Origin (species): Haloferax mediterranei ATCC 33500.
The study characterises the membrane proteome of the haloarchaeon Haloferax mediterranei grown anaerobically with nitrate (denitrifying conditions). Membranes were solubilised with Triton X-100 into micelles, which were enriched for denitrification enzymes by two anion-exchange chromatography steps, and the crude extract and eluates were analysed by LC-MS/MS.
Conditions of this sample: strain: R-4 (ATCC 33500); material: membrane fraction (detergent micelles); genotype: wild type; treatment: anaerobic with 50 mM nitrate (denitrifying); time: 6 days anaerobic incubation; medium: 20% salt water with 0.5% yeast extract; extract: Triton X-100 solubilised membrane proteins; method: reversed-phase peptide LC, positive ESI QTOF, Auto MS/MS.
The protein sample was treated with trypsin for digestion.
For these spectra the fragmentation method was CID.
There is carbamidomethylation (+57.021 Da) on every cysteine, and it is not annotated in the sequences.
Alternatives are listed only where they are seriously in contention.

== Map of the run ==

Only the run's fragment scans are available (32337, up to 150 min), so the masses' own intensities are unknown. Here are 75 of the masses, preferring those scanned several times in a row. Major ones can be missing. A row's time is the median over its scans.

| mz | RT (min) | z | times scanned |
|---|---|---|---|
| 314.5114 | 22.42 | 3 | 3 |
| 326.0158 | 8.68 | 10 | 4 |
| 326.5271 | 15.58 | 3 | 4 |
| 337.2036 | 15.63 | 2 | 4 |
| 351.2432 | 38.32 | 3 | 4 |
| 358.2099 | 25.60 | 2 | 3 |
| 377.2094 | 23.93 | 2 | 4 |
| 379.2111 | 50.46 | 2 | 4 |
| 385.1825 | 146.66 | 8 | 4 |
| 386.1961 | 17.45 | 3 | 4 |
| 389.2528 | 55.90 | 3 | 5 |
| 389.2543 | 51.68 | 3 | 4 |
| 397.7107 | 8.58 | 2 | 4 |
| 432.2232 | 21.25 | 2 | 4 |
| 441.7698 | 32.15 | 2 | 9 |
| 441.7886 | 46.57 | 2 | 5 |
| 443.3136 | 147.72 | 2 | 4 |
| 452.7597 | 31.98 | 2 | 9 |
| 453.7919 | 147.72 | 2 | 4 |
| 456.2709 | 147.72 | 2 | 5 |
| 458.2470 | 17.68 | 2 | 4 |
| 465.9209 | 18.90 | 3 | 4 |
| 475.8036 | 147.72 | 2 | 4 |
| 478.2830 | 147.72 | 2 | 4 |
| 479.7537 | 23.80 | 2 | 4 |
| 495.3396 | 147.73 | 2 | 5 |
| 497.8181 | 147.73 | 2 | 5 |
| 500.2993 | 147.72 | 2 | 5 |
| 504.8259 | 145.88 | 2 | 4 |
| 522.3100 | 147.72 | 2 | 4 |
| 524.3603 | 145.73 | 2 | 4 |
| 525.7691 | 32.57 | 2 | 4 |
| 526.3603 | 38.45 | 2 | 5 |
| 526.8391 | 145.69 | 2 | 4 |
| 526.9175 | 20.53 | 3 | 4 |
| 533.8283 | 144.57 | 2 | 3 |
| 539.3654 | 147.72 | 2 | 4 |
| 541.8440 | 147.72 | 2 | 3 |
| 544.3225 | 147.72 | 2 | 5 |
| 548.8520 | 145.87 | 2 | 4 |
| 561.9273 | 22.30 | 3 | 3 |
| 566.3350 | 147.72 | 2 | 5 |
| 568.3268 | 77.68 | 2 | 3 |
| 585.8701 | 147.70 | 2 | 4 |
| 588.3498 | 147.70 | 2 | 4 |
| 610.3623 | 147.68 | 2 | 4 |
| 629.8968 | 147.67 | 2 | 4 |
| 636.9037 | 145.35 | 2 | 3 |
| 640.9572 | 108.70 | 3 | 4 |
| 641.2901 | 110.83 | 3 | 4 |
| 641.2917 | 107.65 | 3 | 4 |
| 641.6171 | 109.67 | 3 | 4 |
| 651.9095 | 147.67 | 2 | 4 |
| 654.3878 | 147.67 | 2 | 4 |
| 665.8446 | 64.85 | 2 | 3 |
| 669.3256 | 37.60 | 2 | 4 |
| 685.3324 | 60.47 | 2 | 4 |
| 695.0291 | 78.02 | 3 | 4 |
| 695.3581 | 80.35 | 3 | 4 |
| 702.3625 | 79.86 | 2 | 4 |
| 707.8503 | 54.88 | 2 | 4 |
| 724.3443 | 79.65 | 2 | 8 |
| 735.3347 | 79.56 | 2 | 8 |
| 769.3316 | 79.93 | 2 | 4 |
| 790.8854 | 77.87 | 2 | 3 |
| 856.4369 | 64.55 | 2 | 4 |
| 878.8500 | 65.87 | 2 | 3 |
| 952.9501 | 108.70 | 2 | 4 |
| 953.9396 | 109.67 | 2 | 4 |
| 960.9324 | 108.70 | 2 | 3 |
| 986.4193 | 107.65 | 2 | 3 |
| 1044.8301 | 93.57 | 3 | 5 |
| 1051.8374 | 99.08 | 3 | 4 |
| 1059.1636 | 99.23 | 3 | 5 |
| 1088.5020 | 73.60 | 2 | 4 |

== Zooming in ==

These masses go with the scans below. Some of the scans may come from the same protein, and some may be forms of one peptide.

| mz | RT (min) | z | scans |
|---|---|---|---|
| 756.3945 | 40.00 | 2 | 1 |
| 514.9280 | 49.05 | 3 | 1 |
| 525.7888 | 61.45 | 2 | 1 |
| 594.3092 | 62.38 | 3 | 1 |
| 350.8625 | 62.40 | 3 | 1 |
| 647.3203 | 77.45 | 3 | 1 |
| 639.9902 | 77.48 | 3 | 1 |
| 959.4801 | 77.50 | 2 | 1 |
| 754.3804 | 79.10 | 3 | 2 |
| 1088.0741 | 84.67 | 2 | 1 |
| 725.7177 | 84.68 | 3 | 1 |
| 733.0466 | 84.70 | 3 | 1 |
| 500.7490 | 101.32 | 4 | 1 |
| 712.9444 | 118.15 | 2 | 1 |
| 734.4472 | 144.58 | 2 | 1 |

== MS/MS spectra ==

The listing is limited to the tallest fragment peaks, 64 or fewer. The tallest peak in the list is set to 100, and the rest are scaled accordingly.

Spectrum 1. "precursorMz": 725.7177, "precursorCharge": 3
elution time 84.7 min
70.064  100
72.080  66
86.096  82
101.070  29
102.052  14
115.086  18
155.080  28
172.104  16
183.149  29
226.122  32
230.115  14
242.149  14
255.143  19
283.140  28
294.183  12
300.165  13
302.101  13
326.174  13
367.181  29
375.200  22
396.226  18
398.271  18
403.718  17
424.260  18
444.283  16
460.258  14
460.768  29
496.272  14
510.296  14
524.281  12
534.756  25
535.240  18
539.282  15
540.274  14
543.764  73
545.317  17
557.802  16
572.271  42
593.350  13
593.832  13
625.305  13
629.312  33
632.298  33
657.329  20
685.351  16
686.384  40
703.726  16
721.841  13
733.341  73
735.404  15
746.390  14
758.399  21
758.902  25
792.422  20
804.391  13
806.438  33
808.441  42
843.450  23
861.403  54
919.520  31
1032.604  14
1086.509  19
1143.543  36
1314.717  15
Putative peptide: LGPIDPAAAILGPQGATGAEAER, near certain, 99%
Source protein: ABC transporter permease (dppB, I3R0P5)
Explained peaks: 70.064 (imm(P)); 86.096 (imm(L/I)); 101.070 (imm(Q)); 155.080 (internal GP); 230.115 (internal GAT); 283.140 (internal GPQ); 367.181 (y7^2); 375.200 (y3); 396.226 (internal LGPQ); 496.272 (b5); 534.756 (y11-18^2); 535.240 (y11-17^2); 543.764 (y11^2); 572.271 (y12^2); 632.298 (y6); 685.351 (y14^2); 733.341 (y7); 735.404 (b8); 804.391 (y8); 806.438 (b9); 861.403 (y9); 919.520 (b10); 1032.604 (b11); 1086.509 (y11); 1143.543 (y12); 1314.717 (b14)

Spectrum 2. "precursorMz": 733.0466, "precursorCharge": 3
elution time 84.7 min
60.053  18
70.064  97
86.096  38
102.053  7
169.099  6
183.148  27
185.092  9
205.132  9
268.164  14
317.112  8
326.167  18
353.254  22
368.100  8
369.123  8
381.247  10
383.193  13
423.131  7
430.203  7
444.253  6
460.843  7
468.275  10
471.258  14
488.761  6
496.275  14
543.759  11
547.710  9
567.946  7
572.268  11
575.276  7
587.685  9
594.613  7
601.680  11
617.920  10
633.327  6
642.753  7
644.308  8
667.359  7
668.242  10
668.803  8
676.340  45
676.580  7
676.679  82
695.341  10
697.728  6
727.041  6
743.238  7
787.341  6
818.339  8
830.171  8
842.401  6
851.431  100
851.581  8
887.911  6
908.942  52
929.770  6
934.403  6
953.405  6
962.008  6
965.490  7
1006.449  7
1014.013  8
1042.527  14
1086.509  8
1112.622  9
Putative peptide: unknown

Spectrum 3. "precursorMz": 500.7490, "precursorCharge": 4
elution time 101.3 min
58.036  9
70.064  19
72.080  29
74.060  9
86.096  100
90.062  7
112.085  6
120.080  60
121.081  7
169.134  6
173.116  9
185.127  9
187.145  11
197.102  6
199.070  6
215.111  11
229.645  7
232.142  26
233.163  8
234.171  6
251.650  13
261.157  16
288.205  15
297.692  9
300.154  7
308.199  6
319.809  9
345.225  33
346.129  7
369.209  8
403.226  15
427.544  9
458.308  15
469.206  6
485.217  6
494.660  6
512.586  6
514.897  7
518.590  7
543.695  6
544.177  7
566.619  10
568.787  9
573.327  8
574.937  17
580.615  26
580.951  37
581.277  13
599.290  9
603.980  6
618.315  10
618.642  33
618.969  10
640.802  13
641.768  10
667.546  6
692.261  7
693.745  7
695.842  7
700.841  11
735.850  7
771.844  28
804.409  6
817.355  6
Putative peptide: NPRENTSGDNTAGIDLGIR, toss-up, 60%
Source protein: IS1341-type transposase (HFX_6247, I3RAW0), if the peptide is right
Explained peaks: 70.064 (imm(P)); 74.060 (imm(T)); 86.096 (imm(L/I)); 173.116 (y3^2); 288.205 (y2); 345.225 (y3); 458.308 (y4); 771.844 (b15^2)

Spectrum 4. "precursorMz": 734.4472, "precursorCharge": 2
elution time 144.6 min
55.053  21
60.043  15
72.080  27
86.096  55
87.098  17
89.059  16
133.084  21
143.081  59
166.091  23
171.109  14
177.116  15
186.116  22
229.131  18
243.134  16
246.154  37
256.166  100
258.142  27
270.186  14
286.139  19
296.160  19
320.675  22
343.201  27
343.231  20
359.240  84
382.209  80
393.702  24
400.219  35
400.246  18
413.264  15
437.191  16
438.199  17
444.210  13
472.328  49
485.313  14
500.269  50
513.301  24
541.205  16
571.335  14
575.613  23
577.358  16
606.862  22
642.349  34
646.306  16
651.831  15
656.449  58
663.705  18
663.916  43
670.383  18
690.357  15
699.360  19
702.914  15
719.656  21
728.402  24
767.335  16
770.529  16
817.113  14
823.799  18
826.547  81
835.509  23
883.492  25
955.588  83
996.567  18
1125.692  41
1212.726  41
Putative peptide: (carb)-VLSGLEGIALLLAR, very likely, 90%
Source protein: DoxX family protein (doxD3, I3RBJ1)
Explained peaks: 72.080 (imm(V)); 86.096 (imm(L/I)); 143.081 (b1); 229.131 (y2-17); 243.134 (internal LE); 246.154 (y2); 256.166 (b2); 258.142 (internal LSG); 343.201 (b3); 359.240 (y3); 382.209 (b4-18); 400.219 (b4); 472.328 (y4); 513.301 (b5); 606.862 (y12^2); 642.349 (b6); 656.449 (y6); 699.360 (b7); 826.547 (y8); 883.492 (b9); 955.588 (y9); 996.567 (b10); 1125.692 (y11); 1212.726 (y12)

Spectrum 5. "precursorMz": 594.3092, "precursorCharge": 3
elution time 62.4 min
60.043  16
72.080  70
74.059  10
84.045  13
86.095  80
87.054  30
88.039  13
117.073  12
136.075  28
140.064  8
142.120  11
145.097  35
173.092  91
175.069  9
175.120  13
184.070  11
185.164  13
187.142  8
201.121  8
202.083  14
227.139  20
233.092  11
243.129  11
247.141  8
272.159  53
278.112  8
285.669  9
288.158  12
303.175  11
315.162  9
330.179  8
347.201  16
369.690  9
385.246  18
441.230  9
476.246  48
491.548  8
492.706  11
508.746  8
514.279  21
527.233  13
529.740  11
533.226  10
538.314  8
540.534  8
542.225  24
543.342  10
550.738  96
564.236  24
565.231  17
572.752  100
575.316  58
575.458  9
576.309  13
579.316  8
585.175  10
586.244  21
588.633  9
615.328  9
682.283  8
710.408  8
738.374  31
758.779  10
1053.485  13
Putative peptide: TAVLETINSNYVETAR, near certain, 99%
Source protein: ABC transporter permease (dppB, I3R0P5)
Explained peaks: 60.043 (imm(S)); 72.080 (imm(V)); 74.059 (a1); 84.045 (imm(E-18)); 86.095 (imm(L/I)); 87.054 (imm(N)); 136.075 (imm(Y)); 145.097 (a2); 173.092 (b2); 175.120 (y1); 184.070 (internal NS-18); 202.083 (internal NS); 272.159 (b3); 278.112 (internal NY); 288.158 (y5^2); 330.179 (y3-17); 347.201 (y3); 369.690 (y6^2); 385.246 (b4); 476.246 (y4); 514.279 (b5); 575.316 (y5); 588.633 (precursor-17^3); 615.328 (b6); 710.408 (b7-18); 738.374 (y6); 1053.485 (y9)

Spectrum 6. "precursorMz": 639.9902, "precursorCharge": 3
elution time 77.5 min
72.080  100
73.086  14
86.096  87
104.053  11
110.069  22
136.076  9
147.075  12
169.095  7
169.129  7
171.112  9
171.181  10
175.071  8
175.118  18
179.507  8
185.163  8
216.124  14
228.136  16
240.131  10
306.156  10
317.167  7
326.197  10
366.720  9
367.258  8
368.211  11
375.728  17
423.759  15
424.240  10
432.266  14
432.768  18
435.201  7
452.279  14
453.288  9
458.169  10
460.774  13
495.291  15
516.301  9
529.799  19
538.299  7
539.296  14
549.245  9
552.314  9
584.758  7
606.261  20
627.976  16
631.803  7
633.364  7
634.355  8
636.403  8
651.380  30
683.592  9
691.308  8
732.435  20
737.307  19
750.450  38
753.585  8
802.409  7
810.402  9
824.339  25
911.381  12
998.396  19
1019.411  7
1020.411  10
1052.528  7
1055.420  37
Putative peptide: QVAPAALVLGSSSMGNEMR, near certain, 99%
Source protein: ABC transporter permease (dppB, I3R0P5)
Explained peaks: 72.080 (imm(V)); 86.096 (imm(L/I)); 104.053 (imm(M)); 147.075 (internal SS-28); 169.095 (internal AP); 171.112 (internal VA); 175.071 (internal SS); 175.118 (y1); 228.136 (b2); 306.156 (y2); 435.201 (y3); 538.299 (b6); 549.245 (y4); 584.758 (y11^2); 606.261 (y5); 633.364 (b7-18); 634.355 (b7-17); 651.380 (b7); 732.435 (b8-18); 737.307 (y6); 750.450 (b8); 810.402 (y16^2); 824.339 (y7); 911.381 (y8); 998.396 (y9); 1055.420 (y10)

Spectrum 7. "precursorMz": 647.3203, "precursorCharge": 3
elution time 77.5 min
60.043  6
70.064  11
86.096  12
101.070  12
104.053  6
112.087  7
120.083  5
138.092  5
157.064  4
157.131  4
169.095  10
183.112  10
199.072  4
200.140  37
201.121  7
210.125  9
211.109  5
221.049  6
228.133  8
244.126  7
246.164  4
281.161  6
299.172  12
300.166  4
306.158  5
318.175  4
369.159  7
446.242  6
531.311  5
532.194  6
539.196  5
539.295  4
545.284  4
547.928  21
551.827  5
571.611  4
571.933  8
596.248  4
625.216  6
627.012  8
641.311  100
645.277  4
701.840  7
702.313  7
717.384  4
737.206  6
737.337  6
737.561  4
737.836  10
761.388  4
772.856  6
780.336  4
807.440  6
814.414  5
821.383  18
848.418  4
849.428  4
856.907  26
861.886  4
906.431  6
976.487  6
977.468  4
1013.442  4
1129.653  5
Putative peptide: no peptide assigned

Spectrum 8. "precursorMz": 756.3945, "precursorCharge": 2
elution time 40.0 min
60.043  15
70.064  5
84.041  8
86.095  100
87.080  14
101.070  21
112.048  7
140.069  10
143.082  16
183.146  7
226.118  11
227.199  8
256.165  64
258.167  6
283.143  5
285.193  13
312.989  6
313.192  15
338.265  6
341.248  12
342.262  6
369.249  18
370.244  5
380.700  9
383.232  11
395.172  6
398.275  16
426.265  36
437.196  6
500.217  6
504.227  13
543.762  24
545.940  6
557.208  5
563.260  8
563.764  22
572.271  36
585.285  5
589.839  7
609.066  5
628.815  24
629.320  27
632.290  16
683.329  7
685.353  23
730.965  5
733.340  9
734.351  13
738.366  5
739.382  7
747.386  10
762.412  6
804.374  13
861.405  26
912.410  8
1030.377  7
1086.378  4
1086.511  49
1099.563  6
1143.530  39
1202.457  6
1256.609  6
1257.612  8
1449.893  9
Relative to scan 1, this peptide measures about 663.36 Da lighter. Recurring here: that scan's y7, y8, y9, y11, y11^2, y12, y12^2 and y14^2. Moved by the same mass: that scan's b9 to 143.082 (b2 here), b10 to 256.165 (b3 here), b11 to 369.249 (b4 here).
Putative peptide: AAILGPQGATGAEAER, near certain, 99%
Source protein: ABC transporter permease (dppB, I3R0P5)
Explained peaks: 70.064 (imm(P)); 86.095 (imm(L/I)); 101.070 (imm(Q)); 143.082 (b2); 226.118 (internal PQ); 256.165 (b3); 369.249 (b4); 398.275 (a5); 426.265 (b5); 543.762 (y11^2); 563.260 (y12-18^2); 563.764 (y12-17^2); 572.271 (y12^2); 628.815 (y13^2); 629.320 (y13^2+i); 632.290 (y6); 685.353 (y14^2); 733.340 (y7); 747.386 (precursor-18^2); 762.412 (b9-17); 804.374 (y8); 861.405 (y9); 1086.511 (y11); 1143.530 (y12); 1256.609 (y13); 1257.612 (y13+i)

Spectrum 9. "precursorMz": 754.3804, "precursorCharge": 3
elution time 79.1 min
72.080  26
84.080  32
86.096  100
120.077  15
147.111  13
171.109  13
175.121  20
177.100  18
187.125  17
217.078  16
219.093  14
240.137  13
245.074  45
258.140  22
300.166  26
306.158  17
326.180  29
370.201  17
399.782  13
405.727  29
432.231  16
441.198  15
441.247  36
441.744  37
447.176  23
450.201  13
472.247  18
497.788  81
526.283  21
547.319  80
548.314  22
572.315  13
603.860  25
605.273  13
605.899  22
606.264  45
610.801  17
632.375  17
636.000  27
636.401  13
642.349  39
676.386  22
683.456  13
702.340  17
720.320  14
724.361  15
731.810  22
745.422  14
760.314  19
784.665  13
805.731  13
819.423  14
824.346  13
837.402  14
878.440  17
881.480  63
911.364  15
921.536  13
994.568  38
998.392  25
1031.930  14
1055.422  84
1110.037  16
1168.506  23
Compared with scan 6, the neutral mass is about 343.17 Da heavier. The peaks in common include that scan's y1, y2, y5, y7, y8, y9 and y10. Moved by the same mass: that scan's b6 to 881.480 (b9 here), b7 to 994.568 (b10 here).
Putative peptide: (carb)-ATKQVAPAALVLGSSSMGNEMR, likely, 80%
Source protein: ABC transporter permease (dppB, I3R0P5), if the peptide is right
Explained peaks: 72.080 (imm(V)); 84.080 (imm(K-17)); 86.096 (imm(L/I)); 175.121 (y1); 306.158 (y2); 326.180 (b3-18); 405.727 (b8^2); 441.247 (b9^2); 441.744 (b9^2+i); 447.176 (y8-18^2); 472.247 (b4); 497.788 (b10^2); 547.319 (b11^2); 603.860 (b12^2); 606.264 (y5); 632.375 (b13^2); 642.349 (b6); 819.423 (b17-18^2); 824.346 (y7); 837.402 (y17-17^2); 881.480 (b9); 911.364 (y8); 994.568 (b10); 998.392 (y9); 1055.422 (y10); 1168.506 (y11)

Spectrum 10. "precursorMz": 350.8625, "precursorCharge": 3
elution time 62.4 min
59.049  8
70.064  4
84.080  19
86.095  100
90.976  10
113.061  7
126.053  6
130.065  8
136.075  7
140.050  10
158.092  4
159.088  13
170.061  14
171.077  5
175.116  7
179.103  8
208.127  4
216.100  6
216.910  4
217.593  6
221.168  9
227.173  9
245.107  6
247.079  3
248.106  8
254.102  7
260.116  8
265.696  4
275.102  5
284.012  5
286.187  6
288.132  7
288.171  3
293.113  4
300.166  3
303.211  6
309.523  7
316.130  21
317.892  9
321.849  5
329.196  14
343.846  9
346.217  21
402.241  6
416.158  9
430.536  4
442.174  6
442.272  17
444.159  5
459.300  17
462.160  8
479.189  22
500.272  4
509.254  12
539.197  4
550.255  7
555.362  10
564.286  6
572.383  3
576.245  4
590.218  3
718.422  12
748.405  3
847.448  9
Putative peptide: WEYLLK(carb)R, very likely, 90%
Source protein: ABC transporter permease (dppB, I3R0P5)
Explained peaks: 86.095 (imm(L/I)); 136.075 (imm(Y)); 158.092 (y1-17); 159.088 (imm(W)); 175.116 (y1); 227.173 (internal LL); 275.102 (internal EY-18); 288.132 (a2); 293.113 (internal EY); 316.130 (b2); 346.217 (y2); 442.272 (y3-17); 459.300 (y3); 479.189 (b3); 555.362 (y4-17); 572.383 (y4); 718.422 (y5-17)

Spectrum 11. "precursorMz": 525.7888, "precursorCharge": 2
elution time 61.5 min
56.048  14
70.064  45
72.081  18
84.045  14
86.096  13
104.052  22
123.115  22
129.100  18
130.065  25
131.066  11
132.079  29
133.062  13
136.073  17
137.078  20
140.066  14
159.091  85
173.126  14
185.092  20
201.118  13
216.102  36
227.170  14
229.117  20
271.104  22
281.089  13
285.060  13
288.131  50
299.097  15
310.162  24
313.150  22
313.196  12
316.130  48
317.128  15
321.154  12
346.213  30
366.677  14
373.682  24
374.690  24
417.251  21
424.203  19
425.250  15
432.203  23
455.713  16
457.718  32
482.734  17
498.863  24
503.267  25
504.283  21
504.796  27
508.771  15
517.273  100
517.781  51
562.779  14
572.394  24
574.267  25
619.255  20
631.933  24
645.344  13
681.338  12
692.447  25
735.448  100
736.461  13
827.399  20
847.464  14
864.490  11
Same neutral mass as scan 10, in a different charge state. Shared peaks include that scan's b2, y2 and y4.
Putative peptide: WEYLLK(carb)R, very likely, 85%
Source protein: ABC transporter permease (dppB, I3R0P5)
Explained peaks: 84.045 (imm(E-18)); 86.096 (imm(L/I)); 136.073 (imm(Y)); 159.091 (imm(W)); 288.131 (a2); 316.130 (b2); 346.213 (y2); 517.273 (precursor-17^2); 572.394 (y4); 574.267 (b4-18); 735.448 (y5); 847.464 (y6-17); 864.490 (y6)

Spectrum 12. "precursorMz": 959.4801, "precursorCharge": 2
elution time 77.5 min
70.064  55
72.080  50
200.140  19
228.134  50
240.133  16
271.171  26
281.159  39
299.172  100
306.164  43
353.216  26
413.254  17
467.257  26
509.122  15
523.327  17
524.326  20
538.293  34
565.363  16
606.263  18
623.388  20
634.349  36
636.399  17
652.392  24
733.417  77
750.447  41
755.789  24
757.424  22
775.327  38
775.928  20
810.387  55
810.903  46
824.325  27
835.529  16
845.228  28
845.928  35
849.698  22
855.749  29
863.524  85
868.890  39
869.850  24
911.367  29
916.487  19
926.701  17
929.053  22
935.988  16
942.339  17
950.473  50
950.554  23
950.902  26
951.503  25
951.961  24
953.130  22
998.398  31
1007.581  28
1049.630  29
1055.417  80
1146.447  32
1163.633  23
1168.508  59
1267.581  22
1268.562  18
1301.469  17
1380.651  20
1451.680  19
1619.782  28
The same neutral mass as scan 6, at another charge and at about the same time. The peaks in common include that scan's b8, y2, y5, y7, y8, y9, y10 and y16^2.
Putative peptide: QVAPAALVLGSSSMGNEMR, near certain, 99%
Source protein: ABC transporter permease (dppB, I3R0P5)
Explained peaks: 70.064 (imm(P)); 72.080 (imm(V)); 200.140 (a2); 228.134 (b2); 240.133 (internal APA); 271.171 (a3); 281.159 (b3-18); 299.172 (b3); 306.164 (y2); 353.216 (internal PAAL); 467.257 (b5); 538.293 (b6); 606.263 (y5); 634.349 (b7-17); 733.417 (b8-17); 750.447 (b8); 810.387 (y16^2); 824.325 (y7); 835.529 (a9); 845.928 (y17^2); 863.524 (b9); 911.367 (y8); 950.473 (precursor-18^2); 998.398 (y9); 1007.581 (b11); 1055.417 (y10); 1163.633 (b13-18); 1168.508 (y11); 1267.581 (y12); 1380.651 (y13); 1451.680 (y14); 1619.782 (y16)

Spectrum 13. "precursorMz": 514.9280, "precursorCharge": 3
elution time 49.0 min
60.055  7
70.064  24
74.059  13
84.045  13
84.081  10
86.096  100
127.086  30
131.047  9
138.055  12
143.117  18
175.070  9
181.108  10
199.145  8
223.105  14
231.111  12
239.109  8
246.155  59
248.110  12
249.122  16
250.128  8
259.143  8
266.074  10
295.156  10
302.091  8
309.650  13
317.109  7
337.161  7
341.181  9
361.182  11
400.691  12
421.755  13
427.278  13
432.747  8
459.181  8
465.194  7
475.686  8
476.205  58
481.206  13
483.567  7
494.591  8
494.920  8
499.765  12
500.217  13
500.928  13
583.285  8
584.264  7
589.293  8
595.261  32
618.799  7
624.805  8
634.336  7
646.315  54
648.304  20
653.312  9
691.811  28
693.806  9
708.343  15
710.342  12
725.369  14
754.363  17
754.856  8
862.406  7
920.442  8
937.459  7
Putative peptide: none found

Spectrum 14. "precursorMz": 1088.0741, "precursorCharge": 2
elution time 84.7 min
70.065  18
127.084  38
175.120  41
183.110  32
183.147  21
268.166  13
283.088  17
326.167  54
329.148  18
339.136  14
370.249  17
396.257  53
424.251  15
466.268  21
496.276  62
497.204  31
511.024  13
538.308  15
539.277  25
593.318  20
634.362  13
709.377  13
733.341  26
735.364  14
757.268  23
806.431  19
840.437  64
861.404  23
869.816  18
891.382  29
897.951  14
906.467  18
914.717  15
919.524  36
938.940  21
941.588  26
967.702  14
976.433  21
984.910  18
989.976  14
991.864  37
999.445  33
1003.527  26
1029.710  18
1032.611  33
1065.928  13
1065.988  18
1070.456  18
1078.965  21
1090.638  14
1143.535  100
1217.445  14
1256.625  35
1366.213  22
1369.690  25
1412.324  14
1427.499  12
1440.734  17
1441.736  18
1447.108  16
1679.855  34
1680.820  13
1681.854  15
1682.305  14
The same neutral mass as scan 1, at another charge and at about the same time. Recurring here: that scan's b5, b9, b10, b11, y7, y9 and y12.
Putative peptide: LGPIDPAAAILGPQGATGAEAER, near certain, 99%
Source protein: ABC transporter permease (dppB, I3R0P5)
Explained peaks: 70.065 (imm(P)); 175.120 (y1); 268.166 (b3); 424.251 (internal PAAAI); 496.276 (b5); 593.318 (b6); 733.341 (y7); 806.431 (b9); 840.437 (y18^2); 861.404 (y9); 897.951 (y19^2); 919.524 (b10); 1032.611 (b11); 1143.535 (y12); 1256.625 (y13); 1369.690 (y14); 1440.734 (y15); 1441.736 (y15+i); 1679.855 (y18)

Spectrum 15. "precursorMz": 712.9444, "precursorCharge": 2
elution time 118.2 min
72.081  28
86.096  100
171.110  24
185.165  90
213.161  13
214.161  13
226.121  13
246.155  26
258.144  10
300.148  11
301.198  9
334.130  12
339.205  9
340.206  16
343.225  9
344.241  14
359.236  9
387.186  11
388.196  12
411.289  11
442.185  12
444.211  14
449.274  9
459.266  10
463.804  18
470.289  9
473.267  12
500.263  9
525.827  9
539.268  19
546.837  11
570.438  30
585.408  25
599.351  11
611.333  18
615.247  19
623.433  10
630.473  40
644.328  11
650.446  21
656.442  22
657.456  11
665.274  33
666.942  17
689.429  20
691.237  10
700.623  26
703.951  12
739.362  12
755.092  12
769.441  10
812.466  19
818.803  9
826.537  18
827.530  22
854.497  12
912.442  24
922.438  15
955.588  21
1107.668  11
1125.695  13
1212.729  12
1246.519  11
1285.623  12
Relative to scan 4, this peptide measures about 43.01 Da lighter. Recurring here: that scan's y2, y3, y6, y8, y9, y11 and y12. Shifted by that mass: scan 4's b2 to 213.161, b5 to 470.289, b6 to 599.351.
Putative peptide: VLSGLEGIALLLAR, near certain, 99%
Source protein: DoxX family protein (doxD3, I3RBJ1)
Explained peaks: 72.081 (imm(V)); 86.096 (imm(L/I)); 185.165 (a2); 213.161 (b2); 246.155 (y2); 258.144 (internal LSG); 339.205 (b4-18); 359.236 (y3); 387.186 (internal SGLE); 470.289 (b5); 525.827 (y10-18^2); 585.408 (y5); 599.351 (b6); 656.442 (y6); 703.951 (precursor-18^2); 769.441 (b8); 826.537 (y8); 955.588 (y9); 1107.668 (y11-18); 1125.695 (y11); 1212.729 (y12)

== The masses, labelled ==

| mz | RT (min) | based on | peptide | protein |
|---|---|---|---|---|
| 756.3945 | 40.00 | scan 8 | AAILGPQGATGAEAER | dppB |
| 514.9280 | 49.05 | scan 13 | unknown | - |
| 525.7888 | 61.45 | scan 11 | WEYLLK(carb)R | dppB |
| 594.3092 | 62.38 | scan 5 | TAVLETINSNYVETAR | dppB |
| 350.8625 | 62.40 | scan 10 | WEYLLK(carb)R | dppB |
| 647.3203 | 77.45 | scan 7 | unknown | - |
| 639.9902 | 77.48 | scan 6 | QVAPAALVLGSSSMGNEMR | dppB |
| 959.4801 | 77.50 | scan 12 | QVAPAALVLGSSSMGNEMR | dppB |
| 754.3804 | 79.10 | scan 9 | (carb)-ATKQVAPAALVLGSSSMGNEMR (uncertain) | dppB, if the peptide is right |
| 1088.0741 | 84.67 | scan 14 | LGPIDPAAAILGPQGATGAEAER | dppB |
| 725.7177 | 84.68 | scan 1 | LGPIDPAAAILGPQGATGAEAER | dppB |
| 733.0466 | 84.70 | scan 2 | unknown | - |
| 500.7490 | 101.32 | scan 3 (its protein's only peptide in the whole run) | NPRENTSGDNTAGIDLGIR (uncertain) | IS1341-type transposase (I3RAW0), if the peptide is right (rests on one peptide) |
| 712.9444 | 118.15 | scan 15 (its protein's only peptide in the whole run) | VLSGLEGIALLLAR | doxD3 (rests on one peptide) |
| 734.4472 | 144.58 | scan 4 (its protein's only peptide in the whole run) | (carb)-VLSGLEGIALLLAR | doxD3 (rests on one peptide) |

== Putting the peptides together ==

- Scans 1, 5, 6, 8, 10, 11, 12 and 14: 5 peptides of ABC transporter permease (dppB, I3R0P5). These scans cover residues 4-10, 31-53, 212-230 and 234-249 of its 348 residues. Scan 9 may belong here too.